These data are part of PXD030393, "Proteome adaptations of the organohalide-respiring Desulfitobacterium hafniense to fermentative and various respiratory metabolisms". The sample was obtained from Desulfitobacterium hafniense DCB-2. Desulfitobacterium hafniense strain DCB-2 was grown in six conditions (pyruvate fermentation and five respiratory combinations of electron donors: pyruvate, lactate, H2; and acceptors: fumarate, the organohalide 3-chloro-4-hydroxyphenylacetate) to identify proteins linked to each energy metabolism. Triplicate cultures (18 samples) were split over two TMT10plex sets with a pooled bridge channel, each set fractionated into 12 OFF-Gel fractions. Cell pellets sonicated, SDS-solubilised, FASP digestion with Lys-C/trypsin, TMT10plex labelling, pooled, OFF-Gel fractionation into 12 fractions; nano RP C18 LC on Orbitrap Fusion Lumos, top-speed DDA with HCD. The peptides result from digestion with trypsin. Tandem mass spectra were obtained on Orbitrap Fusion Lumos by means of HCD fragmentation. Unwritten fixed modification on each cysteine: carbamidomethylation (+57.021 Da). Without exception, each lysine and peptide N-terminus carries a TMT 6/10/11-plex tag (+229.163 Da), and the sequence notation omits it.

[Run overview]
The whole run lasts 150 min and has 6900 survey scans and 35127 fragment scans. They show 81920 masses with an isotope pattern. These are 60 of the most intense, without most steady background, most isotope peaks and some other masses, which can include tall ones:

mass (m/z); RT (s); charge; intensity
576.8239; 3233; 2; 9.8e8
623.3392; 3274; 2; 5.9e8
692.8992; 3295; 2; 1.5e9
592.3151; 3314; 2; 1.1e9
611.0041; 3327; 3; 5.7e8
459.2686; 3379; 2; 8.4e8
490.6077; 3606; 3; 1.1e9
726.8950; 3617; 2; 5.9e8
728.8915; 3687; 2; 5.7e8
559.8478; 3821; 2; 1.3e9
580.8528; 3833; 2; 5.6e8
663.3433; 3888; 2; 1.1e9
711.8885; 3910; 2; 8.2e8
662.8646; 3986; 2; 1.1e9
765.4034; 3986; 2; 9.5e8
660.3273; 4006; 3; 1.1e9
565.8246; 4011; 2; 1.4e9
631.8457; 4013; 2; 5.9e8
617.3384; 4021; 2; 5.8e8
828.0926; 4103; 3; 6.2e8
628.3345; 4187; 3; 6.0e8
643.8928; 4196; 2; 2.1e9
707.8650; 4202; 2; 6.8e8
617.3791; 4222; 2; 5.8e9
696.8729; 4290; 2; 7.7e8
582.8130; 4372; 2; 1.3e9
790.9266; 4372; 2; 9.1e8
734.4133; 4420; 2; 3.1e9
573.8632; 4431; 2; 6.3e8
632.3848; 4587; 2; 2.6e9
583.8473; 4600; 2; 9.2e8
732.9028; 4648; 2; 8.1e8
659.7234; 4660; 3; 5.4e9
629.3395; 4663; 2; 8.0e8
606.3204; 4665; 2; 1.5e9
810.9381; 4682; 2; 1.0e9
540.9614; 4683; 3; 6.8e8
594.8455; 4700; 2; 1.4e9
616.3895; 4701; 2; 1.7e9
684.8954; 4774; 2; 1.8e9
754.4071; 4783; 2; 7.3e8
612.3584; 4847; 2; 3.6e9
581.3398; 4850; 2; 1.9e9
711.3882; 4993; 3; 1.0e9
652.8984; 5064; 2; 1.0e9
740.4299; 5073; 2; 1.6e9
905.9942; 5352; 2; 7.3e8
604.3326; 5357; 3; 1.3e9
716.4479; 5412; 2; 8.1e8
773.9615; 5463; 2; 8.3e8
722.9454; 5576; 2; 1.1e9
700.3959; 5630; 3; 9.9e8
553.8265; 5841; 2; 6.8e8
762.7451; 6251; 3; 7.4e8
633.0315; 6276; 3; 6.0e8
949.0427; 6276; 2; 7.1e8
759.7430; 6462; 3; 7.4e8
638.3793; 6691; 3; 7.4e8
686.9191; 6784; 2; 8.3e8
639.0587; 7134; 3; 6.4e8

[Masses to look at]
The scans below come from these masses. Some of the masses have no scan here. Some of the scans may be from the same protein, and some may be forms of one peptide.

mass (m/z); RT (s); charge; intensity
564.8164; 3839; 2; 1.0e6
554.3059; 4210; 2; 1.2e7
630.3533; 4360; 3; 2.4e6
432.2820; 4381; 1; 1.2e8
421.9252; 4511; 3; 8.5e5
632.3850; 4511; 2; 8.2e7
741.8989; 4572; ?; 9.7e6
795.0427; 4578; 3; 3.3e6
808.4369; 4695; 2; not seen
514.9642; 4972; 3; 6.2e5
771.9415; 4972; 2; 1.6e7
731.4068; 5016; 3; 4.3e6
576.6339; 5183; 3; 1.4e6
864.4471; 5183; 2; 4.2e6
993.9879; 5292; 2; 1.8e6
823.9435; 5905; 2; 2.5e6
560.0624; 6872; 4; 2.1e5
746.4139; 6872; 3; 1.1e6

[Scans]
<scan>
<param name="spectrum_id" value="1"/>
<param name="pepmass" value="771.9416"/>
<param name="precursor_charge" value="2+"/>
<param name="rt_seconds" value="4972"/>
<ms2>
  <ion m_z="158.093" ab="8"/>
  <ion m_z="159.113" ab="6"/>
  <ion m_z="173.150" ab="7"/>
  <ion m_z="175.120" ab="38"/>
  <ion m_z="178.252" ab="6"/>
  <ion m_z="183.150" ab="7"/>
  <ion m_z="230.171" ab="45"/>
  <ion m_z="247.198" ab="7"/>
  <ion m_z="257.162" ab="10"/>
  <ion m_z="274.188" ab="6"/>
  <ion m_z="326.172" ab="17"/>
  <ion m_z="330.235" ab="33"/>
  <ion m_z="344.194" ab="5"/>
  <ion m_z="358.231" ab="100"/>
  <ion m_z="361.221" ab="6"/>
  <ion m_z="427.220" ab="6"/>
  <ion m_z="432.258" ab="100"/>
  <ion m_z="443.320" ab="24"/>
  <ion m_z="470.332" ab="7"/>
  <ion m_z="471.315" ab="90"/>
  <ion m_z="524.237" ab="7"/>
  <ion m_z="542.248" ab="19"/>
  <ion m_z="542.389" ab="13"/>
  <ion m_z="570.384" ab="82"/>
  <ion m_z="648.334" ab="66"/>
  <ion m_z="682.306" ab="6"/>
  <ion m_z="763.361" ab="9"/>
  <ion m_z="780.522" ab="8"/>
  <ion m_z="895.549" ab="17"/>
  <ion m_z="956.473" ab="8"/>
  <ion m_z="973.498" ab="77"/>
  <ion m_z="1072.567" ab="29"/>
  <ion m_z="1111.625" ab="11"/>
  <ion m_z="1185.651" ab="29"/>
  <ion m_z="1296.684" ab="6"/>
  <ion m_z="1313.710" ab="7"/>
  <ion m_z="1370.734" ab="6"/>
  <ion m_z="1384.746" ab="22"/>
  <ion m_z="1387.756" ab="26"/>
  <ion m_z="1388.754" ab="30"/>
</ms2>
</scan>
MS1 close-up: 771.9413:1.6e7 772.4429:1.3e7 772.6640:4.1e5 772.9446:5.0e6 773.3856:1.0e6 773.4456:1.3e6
Best hit: QIVPLDTDASVR (high, 99%)
From: Uncharacterized protein (Dhaf_0997, B8FYH0)
Fragment annotation:
m/z 158.093: y(1)-NH3
m/z 175.120: y(1)
m/z 230.171: cleaved tag
m/z 257.162: y(2)-NH3
m/z 274.188: y(2)
m/z 326.172: PLD internal
m/z 330.235: a(1)
m/z 344.194: y(3)-NH3
m/z 358.231: b(1)
m/z 361.221: y(3)
m/z 427.220: PLDT internal
m/z 432.258: y(4)
m/z 443.320: a(2)
m/z 471.315: b(2)
m/z 542.248: PLDTD internal
m/z 542.389: a(3)
m/z 570.384: b(3)
m/z 648.334: y(6)
m/z 763.361: y(7)
m/z 780.522: b(5)
m/z 895.549: b(6)
m/z 956.473: y(9)-NH3
m/z 973.498: y(9)
m/z 1072.567: y(10)
m/z 1111.625: b(8)
m/z 1185.651: y(11)

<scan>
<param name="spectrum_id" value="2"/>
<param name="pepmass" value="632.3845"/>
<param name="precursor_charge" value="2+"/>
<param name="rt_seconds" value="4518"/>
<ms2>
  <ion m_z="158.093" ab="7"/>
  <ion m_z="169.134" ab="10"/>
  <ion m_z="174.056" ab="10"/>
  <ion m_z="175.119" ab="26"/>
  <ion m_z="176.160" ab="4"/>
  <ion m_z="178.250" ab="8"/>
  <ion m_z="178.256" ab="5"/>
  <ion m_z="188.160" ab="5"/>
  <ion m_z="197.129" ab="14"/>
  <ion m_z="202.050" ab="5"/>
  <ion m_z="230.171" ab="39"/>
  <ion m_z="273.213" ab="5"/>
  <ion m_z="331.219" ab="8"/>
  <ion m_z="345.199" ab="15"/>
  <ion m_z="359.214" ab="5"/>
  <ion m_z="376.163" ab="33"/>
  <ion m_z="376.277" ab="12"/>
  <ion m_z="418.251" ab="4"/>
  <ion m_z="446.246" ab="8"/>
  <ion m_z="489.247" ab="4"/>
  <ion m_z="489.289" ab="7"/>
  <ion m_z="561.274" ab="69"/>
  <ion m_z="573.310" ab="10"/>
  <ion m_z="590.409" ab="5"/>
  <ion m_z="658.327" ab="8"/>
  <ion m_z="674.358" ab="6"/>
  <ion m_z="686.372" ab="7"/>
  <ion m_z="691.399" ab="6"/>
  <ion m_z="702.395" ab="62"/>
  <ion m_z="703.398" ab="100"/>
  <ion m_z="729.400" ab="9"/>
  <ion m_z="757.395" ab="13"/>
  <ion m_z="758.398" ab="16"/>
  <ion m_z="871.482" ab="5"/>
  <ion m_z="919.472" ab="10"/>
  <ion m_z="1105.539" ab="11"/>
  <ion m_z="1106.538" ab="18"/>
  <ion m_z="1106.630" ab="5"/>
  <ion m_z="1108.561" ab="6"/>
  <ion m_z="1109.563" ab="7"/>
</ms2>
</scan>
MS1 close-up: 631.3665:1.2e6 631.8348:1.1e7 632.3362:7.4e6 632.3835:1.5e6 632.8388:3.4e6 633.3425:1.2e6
Best hit: TLDDTLK (fairly high, 90%)
From: Sec-independent translocation protein mttA/Hcf106 (Dhaf_3362, B8G2N0)
Fragment annotation:
m/z 230.171: cleaved tag
m/z 331.219: b(1)
m/z 376.277: y(1)
m/z 590.409: y(3)
m/z 674.358: b(4)
m/z 757.395: b(5)-H2O

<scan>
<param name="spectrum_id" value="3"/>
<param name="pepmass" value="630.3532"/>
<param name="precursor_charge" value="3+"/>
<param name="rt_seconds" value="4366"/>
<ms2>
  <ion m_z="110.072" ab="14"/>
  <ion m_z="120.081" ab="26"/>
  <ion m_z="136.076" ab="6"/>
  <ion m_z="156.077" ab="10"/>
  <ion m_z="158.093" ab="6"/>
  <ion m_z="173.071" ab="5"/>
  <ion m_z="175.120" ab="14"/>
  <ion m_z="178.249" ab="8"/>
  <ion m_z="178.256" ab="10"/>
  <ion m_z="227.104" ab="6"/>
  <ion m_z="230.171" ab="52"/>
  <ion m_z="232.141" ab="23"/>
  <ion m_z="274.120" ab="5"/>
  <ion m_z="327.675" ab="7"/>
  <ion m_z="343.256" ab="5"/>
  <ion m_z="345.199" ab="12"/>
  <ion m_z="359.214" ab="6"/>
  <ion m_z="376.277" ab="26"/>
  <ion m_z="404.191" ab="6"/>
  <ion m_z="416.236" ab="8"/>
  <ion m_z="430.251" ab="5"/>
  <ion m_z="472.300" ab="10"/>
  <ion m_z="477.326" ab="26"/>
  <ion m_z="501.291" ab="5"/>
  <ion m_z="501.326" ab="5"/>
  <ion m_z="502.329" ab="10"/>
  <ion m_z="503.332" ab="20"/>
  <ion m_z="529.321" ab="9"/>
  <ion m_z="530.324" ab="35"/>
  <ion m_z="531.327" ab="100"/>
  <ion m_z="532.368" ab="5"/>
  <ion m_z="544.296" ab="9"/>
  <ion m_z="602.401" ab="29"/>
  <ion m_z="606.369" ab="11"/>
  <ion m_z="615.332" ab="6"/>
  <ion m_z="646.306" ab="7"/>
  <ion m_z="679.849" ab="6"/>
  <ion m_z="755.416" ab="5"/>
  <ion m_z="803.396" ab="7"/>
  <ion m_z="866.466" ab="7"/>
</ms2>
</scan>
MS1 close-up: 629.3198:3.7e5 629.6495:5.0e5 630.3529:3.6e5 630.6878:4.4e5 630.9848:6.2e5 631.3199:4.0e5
Best hit: DIERDEAIADGVK (very low, 35%); or other (medium, 65%)
From: FAD-dependent pyridine nucleotide-disulphide oxidoreductase (Dhaf_4566, B8FWR9), if the peptide is right
Fragment annotation:
m/z 230.171: cleaved tag
m/z 345.199: b(1)
m/z 376.277: y(1)
m/z 532.368: y(3)

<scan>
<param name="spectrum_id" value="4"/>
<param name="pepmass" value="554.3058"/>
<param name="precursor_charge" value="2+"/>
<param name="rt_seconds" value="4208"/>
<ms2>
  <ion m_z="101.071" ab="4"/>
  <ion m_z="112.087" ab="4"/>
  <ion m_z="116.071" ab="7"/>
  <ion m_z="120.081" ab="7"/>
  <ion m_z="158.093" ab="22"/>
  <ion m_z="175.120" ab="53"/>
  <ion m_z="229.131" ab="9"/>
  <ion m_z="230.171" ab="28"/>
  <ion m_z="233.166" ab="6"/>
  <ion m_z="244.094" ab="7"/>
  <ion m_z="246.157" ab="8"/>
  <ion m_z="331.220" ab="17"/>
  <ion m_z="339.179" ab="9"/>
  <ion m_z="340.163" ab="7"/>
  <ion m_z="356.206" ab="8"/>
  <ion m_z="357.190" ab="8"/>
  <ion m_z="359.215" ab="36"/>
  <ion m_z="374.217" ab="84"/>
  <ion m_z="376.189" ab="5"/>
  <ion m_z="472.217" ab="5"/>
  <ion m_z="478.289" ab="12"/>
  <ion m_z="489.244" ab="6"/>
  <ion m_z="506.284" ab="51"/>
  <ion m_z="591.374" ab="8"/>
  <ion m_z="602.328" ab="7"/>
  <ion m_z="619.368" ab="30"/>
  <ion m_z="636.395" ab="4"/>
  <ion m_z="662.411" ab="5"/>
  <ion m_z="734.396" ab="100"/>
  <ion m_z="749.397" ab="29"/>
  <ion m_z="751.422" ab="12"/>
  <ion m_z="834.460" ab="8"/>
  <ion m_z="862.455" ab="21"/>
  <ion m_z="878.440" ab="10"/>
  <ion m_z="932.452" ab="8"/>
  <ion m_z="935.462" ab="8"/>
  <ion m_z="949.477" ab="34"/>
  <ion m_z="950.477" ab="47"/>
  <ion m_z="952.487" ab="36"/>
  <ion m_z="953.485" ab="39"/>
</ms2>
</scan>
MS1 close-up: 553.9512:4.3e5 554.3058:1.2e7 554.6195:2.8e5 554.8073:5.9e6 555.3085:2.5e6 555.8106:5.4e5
Best hit: EFLDQAR (high, 99%)
From: Histidinol-phosphatase (Dhaf_4086, B8FT79)
Fragment annotation:
m/z 101.071: Imm-Q
m/z 112.087: Imm-R-NH3
m/z 120.081: Imm-F
m/z 158.093: y(1)-NH3
m/z 175.120: y(1)
m/z 229.131: y(2)-NH3
m/z 230.171: cleaved tag
m/z 244.094: DQ internal
m/z 246.157: y(2)
m/z 331.220: a(1)
m/z 356.206: y(3)-H2O
m/z 357.190: y(3)-NH3
m/z 359.215: b(1)
m/z 374.217: y(3)
m/z 376.189: FLD internal
m/z 472.217: y(4)-NH3
m/z 478.289: a(2)
m/z 489.244: y(4)
m/z 506.284: b(2)
m/z 591.374: a(3)
m/z 602.328: y(5)
m/z 619.368: b(3)
m/z 734.396: b(4)
m/z 749.397: y(6)
m/z 834.460: a(5)
m/z 862.455: b(5)

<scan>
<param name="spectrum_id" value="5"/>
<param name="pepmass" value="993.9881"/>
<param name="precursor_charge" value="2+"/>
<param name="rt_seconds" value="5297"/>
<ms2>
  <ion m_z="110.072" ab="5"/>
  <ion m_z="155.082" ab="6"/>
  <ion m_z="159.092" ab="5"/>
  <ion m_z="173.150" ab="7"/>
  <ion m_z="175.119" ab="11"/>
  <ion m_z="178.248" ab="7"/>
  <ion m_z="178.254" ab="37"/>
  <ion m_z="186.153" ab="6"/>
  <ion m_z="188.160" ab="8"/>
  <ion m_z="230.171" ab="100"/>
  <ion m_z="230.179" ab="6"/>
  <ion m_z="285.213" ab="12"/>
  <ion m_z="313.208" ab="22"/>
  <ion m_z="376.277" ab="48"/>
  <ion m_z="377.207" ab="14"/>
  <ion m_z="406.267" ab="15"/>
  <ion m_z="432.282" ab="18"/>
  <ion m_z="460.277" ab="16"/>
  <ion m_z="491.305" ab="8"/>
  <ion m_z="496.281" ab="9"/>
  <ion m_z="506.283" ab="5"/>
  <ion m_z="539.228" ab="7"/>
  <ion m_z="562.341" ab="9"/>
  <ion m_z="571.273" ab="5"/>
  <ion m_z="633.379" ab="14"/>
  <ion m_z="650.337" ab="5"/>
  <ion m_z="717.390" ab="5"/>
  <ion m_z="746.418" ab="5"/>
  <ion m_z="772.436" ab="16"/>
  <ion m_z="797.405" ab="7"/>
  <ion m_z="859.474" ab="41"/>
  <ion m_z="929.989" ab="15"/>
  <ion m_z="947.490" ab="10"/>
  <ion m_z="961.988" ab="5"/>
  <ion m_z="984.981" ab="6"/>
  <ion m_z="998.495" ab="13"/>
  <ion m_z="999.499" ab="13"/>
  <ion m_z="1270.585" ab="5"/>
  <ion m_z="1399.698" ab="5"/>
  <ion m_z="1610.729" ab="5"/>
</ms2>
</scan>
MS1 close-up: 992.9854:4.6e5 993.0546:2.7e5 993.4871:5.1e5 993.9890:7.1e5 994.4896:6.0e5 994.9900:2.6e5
Best hit: FESGFSQEEALAEASR (fairly high, 90%)
From: FAD-dependent pyridine nucleotide-disulphide oxidoreductase (Dhaf_4566, B8FWR9)
Fragment annotation:
m/z 175.119: y(1)
m/z 230.171: cleaved tag
m/z 506.283: b(2)
m/z 650.337: b(4)
m/z 717.390: y(7)
m/z 797.405: b(5)
m/z 984.981: precursor-H2O²⁺
m/z 1270.585: b(9)
m/z 1610.729: y(15)

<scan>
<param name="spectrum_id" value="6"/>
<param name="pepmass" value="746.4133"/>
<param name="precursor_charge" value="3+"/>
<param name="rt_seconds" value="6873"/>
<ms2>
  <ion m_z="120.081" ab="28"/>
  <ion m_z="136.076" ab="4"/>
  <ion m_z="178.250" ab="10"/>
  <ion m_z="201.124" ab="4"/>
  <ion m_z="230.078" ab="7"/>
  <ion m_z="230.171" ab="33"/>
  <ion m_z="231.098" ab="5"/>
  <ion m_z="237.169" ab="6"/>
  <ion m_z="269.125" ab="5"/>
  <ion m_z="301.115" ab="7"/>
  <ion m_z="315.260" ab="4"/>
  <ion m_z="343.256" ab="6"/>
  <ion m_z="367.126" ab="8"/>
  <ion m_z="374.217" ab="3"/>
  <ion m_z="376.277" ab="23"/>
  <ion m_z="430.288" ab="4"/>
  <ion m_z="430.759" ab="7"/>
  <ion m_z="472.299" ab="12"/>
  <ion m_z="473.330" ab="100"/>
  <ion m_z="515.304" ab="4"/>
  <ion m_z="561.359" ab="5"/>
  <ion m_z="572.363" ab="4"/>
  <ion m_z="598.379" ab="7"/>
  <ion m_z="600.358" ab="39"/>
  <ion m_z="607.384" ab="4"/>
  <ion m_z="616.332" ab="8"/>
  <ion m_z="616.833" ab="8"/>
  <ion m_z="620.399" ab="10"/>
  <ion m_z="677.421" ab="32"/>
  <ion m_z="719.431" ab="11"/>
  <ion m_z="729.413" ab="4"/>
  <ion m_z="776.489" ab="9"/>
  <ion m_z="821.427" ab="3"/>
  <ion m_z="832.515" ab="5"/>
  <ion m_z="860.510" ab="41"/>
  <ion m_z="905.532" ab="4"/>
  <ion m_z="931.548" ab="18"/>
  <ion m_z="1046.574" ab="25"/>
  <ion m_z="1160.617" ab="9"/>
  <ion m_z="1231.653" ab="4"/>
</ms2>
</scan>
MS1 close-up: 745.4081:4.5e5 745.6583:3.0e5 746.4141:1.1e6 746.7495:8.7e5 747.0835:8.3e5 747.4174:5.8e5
Best hit: LEQFIADNATEVGFPK (high, 99%)
From: FAD-dependent pyridine nucleotide-disulphide oxidoreductase (Dhaf_4566, B8FWR9)
Fragment annotation:
m/z 120.081: Imm-F
m/z 230.078: DN internal
m/z 230.171: cleaved tag
m/z 231.098: TE internal
m/z 237.169: y(2)²⁺
m/z 301.115: ADN internal
m/z 315.260: a(1)
m/z 343.256: b(1)
m/z 376.277: y(1)
m/z 472.299: b(2)
m/z 473.330: y(2)
m/z 572.363: a(3)
m/z 600.358: b(3)
m/z 620.399: y(3)
m/z 677.421: y(4)
m/z 729.413: b(4)-H2O
m/z 776.489: y(5)
m/z 832.515: a(5)
m/z 860.510: b(5)
m/z 905.532: y(6)
m/z 931.548: b(6)
m/z 1046.574: b(7)
m/z 1160.617: b(8)
m/z 1231.653: b(9)

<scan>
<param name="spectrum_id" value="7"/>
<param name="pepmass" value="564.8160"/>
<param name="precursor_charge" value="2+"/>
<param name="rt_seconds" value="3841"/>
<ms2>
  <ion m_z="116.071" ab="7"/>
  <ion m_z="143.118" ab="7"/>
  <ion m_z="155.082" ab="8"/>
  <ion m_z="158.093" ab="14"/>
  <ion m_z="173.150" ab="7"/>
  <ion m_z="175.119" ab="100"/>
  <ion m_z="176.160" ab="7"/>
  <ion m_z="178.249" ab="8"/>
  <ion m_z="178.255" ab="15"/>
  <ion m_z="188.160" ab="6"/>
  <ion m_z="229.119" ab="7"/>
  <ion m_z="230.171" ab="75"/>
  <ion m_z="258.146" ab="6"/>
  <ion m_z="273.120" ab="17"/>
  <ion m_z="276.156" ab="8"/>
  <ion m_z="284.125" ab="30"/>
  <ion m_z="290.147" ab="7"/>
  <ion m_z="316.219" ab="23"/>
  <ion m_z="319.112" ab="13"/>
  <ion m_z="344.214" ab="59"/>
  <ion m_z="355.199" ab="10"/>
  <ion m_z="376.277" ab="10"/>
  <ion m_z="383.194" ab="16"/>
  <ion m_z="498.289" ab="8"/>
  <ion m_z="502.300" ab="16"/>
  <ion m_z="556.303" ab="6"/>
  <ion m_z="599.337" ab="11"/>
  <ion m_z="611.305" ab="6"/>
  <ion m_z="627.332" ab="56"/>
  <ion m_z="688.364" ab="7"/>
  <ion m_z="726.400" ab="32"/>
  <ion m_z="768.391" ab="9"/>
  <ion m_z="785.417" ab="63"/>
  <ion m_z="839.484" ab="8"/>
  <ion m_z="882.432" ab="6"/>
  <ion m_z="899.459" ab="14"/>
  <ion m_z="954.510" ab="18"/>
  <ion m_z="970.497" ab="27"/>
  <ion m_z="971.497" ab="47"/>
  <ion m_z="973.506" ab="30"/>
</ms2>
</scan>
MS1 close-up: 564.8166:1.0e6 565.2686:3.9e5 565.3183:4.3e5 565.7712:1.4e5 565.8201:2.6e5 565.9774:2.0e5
Best hit: NPGEVLDR (high, 99%)
From: Fimbrial assembly family protein (Dhaf_3548, B8FQA5)
Fragment annotation:
m/z 155.082: PG internal
m/z 158.093: y(1)-NH3
m/z 175.119: y(1)
m/z 229.119: EV internal
m/z 230.171: cleaved tag
m/z 273.120: y(2)-NH3
m/z 284.125: PGE internal
m/z 290.147: y(2)
m/z 316.219: a(1)
m/z 344.214: b(1)
m/z 383.194: PGEV internal
m/z 498.289: b(3)
m/z 502.300: y(4)
m/z 556.303: precursor-NH3²⁺
m/z 599.337: a(4)
m/z 611.305: PGEVLD internal
m/z 627.332: b(4)
m/z 688.364: y(6)
m/z 726.400: b(5)
m/z 768.391: y(7)-NH3
m/z 785.417: y(7)
m/z 839.484: b(6)
m/z 954.510: b(7)

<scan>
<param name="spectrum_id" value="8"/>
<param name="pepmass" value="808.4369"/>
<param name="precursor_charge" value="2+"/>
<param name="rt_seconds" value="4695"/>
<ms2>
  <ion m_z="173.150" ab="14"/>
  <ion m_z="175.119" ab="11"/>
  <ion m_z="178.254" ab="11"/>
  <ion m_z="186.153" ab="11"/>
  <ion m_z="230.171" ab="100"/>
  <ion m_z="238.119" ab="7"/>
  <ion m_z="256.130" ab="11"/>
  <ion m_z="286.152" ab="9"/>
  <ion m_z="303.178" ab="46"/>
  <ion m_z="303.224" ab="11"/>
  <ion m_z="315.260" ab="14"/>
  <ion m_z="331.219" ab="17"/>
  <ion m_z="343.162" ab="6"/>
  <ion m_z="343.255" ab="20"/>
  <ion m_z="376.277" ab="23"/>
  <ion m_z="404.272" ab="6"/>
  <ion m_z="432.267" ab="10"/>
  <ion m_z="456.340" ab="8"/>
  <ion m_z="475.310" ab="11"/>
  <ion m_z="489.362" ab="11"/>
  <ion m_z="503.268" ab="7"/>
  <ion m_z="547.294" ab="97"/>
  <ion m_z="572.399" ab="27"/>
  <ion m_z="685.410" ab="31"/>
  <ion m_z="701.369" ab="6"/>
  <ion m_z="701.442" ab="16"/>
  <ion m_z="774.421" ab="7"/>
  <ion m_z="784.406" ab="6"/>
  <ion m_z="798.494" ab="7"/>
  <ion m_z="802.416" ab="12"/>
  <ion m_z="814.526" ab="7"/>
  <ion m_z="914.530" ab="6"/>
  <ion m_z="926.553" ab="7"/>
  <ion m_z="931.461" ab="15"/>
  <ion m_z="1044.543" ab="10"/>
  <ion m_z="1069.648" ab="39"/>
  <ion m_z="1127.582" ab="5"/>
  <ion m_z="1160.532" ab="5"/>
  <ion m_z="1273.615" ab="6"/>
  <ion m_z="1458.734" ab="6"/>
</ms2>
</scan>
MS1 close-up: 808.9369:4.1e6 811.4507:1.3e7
Best hit: LINDLQSANDQR (high, 99%)
From: Uncharacterized protein (Dhaf_3547, B8FQA4)
Fragment annotation:
m/z 175.119: y(1)
m/z 230.171: cleaved tag
m/z 286.152: y(2)-NH3
m/z 303.178: y(2)
m/z 315.260: a(1)
m/z 343.162: IND internal
m/z 343.255: b(1)
m/z 456.340: b(2)
m/z 685.410: b(4)
m/z 798.494: b(5)
m/z 926.553: b(6)
m/z 931.461: y(8)
m/z 1160.532: y(10)
m/z 1273.615: y(11)

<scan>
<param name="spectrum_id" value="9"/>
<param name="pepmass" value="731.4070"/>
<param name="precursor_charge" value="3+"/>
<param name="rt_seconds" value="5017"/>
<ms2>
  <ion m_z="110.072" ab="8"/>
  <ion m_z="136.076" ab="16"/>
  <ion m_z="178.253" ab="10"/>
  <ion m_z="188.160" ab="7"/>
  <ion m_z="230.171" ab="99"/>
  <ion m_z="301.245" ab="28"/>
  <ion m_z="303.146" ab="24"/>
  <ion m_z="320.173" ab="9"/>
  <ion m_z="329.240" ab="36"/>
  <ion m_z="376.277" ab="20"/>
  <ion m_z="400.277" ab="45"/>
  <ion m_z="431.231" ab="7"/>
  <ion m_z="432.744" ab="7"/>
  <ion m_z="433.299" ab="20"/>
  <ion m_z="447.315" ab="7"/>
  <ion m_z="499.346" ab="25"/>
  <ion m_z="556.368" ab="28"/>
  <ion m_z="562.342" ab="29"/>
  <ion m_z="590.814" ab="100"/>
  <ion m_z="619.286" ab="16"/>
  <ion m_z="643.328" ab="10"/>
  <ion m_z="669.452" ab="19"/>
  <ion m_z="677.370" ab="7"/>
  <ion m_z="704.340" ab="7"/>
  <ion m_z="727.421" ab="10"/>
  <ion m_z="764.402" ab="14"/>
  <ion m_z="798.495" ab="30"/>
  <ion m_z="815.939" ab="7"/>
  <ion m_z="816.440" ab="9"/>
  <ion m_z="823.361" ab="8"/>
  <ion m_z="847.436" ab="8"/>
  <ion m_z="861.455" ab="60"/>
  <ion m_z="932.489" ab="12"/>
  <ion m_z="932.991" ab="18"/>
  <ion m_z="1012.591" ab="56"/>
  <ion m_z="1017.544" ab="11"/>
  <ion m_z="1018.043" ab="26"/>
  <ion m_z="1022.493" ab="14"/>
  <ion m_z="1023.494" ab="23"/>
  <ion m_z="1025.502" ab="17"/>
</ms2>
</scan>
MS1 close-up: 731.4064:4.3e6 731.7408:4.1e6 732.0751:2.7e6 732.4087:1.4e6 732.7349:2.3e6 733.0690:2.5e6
Best hit: VAVGLEVDYRPSDEGK (high, 99%)
From: Histidinol-phosphatase (Dhaf_4086, B8FT79)
Fragment annotation:
m/z 136.076: Imm-Y
m/z 230.171: cleaved tag
m/z 301.245: a(1)
m/z 320.173: YR internal
m/z 329.240: b(1)
m/z 376.277: y(1)
m/z 400.277: b(2)
m/z 431.231: y(6)²⁺
m/z 433.299: y(2)
m/z 499.346: b(3)
m/z 556.368: b(4)
m/z 562.342: y(3)
m/z 590.814: y(8)²⁺
m/z 669.452: b(5)
m/z 677.370: y(4)
m/z 764.402: y(5)
m/z 798.495: b(6)
m/z 815.939: b(13)²⁺
m/z 816.440: b(13)²⁺ M+1
m/z 847.436: y(13)²⁺
m/z 861.455: y(6)
m/z 932.489: y(15)²⁺
m/z 932.991: y(15)²⁺ M+1
m/z 1012.591: b(8)

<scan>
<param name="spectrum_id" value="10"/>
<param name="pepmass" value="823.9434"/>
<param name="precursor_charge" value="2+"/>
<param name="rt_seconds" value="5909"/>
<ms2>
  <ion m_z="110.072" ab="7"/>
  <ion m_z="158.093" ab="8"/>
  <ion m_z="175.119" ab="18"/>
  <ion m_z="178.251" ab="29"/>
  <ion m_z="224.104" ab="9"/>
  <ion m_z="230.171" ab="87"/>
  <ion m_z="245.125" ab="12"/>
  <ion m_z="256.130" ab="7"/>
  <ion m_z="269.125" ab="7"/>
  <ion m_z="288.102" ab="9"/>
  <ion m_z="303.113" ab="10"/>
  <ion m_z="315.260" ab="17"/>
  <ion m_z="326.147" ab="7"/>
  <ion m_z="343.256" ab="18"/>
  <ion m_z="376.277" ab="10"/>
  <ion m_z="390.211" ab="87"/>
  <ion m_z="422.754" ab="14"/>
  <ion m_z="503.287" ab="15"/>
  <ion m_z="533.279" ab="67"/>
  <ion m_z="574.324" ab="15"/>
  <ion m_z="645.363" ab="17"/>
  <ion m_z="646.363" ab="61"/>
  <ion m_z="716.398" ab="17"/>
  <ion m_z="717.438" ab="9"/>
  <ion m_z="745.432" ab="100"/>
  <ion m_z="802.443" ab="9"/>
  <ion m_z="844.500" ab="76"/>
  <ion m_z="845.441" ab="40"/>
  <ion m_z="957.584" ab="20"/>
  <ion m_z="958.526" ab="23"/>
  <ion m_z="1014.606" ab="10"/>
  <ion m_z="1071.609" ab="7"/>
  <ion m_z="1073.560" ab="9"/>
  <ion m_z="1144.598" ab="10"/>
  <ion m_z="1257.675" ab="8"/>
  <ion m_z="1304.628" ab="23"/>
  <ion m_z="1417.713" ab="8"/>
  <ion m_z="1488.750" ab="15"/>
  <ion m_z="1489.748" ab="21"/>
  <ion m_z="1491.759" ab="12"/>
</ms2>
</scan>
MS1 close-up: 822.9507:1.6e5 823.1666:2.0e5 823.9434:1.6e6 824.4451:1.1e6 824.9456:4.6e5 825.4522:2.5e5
Best hit: ICAAAELLADGASR (high, 99%)
From: Methyltransferase FkbM family (Dhaf_4174, B8FTU0)
Fragment annotation:
m/z 158.093: y(1)-NH3
m/z 175.119: y(1)
m/z 230.171: cleaved tag
m/z 245.125: y(2)-NH3
m/z 303.113: CAA internal
m/z 315.260: a(1)
m/z 343.256: b(1)
m/z 390.211: y(4)
m/z 503.287: b(2)
m/z 574.324: b(3)
m/z 645.363: b(4)
m/z 716.398: b(5)
m/z 802.443: y(8)
m/z 845.441: b(6)
m/z 958.526: b(7)
m/z 1071.609: b(8)
m/z 1073.560: y(11)
m/z 1144.598: y(12)
m/z 1257.675: b(10)
m/z 1304.628: y(13)

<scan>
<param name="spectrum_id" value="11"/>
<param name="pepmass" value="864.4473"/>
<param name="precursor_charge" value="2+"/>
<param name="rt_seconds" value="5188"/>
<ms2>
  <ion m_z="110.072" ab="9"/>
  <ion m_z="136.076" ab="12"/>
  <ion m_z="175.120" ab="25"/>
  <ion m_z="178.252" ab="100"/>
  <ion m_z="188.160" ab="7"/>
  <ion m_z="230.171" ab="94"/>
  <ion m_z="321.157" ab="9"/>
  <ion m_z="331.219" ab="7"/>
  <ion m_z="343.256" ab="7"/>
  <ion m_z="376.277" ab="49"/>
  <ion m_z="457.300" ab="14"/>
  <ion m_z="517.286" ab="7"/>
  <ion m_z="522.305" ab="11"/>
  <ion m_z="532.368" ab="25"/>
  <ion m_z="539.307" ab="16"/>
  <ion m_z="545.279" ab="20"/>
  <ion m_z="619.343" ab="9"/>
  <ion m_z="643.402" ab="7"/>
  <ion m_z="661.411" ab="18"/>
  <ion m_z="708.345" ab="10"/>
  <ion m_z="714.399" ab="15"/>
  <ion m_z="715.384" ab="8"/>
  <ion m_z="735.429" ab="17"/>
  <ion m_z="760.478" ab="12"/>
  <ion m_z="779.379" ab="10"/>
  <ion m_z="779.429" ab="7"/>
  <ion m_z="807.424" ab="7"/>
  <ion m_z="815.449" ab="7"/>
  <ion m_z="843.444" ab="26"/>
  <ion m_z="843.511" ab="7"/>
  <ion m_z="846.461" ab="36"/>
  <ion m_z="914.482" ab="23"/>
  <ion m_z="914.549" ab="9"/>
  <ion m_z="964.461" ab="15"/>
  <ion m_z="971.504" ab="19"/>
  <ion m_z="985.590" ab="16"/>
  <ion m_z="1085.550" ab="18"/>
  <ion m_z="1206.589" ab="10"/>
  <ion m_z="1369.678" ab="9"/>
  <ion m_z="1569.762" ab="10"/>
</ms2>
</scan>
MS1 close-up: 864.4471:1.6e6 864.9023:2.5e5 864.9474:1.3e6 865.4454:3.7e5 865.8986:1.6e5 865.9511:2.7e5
Best hit: EGEYAQGLEAIYR (high, 99%)
From: FAD-dependent pyridine nucleotide-disulphide oxidoreductase (Dhaf_4566, B8FWR9)
Fragment annotation:
m/z 136.076: Imm-Y
m/z 175.120: y(1)
m/z 230.171: cleaved tag
m/z 321.157: y(2)-NH3
m/z 331.219: a(1)
m/z 517.286: a(3)
m/z 522.305: y(4)
m/z 545.279: b(3)
m/z 708.345: b(4)
m/z 779.379: b(5)
m/z 964.461: b(7)
m/z 1206.589: b(9)
m/z 1369.678: y(12)

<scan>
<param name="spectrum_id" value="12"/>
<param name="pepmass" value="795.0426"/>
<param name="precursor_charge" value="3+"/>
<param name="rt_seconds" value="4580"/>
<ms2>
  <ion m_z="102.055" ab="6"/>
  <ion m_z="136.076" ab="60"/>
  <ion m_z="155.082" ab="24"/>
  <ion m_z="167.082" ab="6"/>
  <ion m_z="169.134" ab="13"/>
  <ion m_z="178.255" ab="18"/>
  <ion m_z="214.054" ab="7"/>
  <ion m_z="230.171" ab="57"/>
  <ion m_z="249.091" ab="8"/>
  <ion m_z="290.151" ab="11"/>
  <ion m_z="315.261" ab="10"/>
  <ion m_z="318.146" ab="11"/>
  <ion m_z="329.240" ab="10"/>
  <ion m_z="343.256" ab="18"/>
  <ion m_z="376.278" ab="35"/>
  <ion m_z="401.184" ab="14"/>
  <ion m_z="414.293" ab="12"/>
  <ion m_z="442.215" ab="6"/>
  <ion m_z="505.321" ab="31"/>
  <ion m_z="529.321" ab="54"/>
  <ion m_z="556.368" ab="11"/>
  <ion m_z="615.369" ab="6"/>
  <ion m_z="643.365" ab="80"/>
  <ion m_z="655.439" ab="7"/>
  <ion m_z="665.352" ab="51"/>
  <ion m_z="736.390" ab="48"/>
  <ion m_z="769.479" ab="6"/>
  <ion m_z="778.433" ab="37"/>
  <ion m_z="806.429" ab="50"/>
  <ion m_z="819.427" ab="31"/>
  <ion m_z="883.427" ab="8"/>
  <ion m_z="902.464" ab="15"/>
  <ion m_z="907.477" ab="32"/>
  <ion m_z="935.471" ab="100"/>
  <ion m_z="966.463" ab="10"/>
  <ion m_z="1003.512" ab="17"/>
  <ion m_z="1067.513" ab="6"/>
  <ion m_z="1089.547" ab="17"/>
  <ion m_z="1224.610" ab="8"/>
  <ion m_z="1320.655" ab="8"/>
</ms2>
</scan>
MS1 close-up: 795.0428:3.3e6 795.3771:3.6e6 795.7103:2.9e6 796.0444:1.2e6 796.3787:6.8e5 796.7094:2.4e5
Best hit: LADNYEPGYTM(ox)M(ox)ACEK (high, 99%)
From: Uncharacterized protein (Dhaf_0997, B8FYH0)
Fragment annotation:
m/z 102.055: Imm-E
m/z 136.076: Imm-Y
m/z 155.082: PG internal
m/z 230.171: cleaved tag
m/z 249.091: TM(ox) internal
m/z 315.261: a(1)
m/z 318.146: PGY internal
m/z 343.256: b(1)
m/z 376.278: y(1)
m/z 414.293: b(2)
m/z 442.215: y(5)²⁺
m/z 505.321: y(2)
m/z 529.321: b(3)
m/z 615.369: a(4)
m/z 643.365: b(4)
m/z 665.352: y(3)
m/z 736.390: y(4)
m/z 778.433: a(5)
m/z 806.429: b(5)
m/z 819.427: y(5)-CH4SO
m/z 883.427: y(5)
m/z 907.477: a(6)
m/z 935.471: b(6)
m/z 966.463: y(6)-CH4SO
m/z 1067.513: y(7)-CH4SO
m/z 1089.547: b(8)

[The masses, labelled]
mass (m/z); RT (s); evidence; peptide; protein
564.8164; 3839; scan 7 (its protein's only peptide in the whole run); NPGEVLDR; Fimbrial assembly family protein (B8FQA5) (rests on one peptide)
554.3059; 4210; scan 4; EFLDQAR; Histidinol-phosphatase (B8FT79)
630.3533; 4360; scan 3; DIERDEAIADGVK (only a guess); FAD-dependent pyridine nucleotide-disulphide oxidoreductase (B8FWR9), if the peptide is right
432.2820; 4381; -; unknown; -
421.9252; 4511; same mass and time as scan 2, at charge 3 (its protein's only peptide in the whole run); TLDDTLK; Sec-independent translocation protein mttA/Hcf106 (B8G2N0) (rests on one peptide)
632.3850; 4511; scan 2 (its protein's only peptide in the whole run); TLDDTLK; Sec-independent translocation protein mttA/Hcf106 (B8G2N0) (rests on one peptide)
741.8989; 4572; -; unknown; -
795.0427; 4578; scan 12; LADNYEPGYTM(ox)M(ox)ACEK; Uncharacterized protein (B8FYH0)
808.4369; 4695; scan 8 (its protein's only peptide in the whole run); LINDLQSANDQR; Uncharacterized protein (B8FQA4) (rests on one peptide)
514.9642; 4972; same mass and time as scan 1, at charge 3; QIVPLDTDASVR; Uncharacterized protein (B8FYH0)
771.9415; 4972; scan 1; QIVPLDTDASVR; Uncharacterized protein (B8FYH0)
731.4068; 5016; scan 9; VAVGLEVDYRPSDEGK; Histidinol-phosphatase (B8FT79)
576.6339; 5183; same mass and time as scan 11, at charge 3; EGEYAQGLEAIYR; FAD-dependent pyridine nucleotide-disulphide oxidoreductase (B8FWR9)
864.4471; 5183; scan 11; EGEYAQGLEAIYR; FAD-dependent pyridine nucleotide-disulphide oxidoreductase (B8FWR9)
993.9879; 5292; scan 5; FESGFSQEEALAEASR; FAD-dependent pyridine nucleotide-disulphide oxidoreductase (B8FWR9)
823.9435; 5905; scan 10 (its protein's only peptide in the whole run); ICAAAELLADGASR; Methyltransferase FkbM family (B8FTU0) (rests on one peptide)
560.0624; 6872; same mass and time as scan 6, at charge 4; LEQFIADNATEVGFPK; FAD-dependent pyridine nucleotide-disulphide oxidoreductase (B8FWR9)
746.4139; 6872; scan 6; LEQFIADNATEVGFPK; FAD-dependent pyridine nucleotide-disulphide oxidoreductase (B8FWR9)

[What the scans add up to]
- Scans 1 and 12: 2 peptides of Uncharacterized protein (Dhaf_0997, B8FYH0). These scans cover residues 59-74 and 80-91 of its 111 residues.
- Scans 4 and 9: 2 peptides of Histidinol-phosphatase (Dhaf_4086, B8FT79). These scans cover residues 23-29 and 65-80 of its 252 residues.
- Scans 5, 6 and 11: 3 peptides of FAD-dependent pyridine nucleotide-disulphide oxidoreductase (Dhaf_4566, B8FWR9). These scans cover residues 7-22, 50-62 and 98-113 of its 438 residues. Scan 3 may belong here too.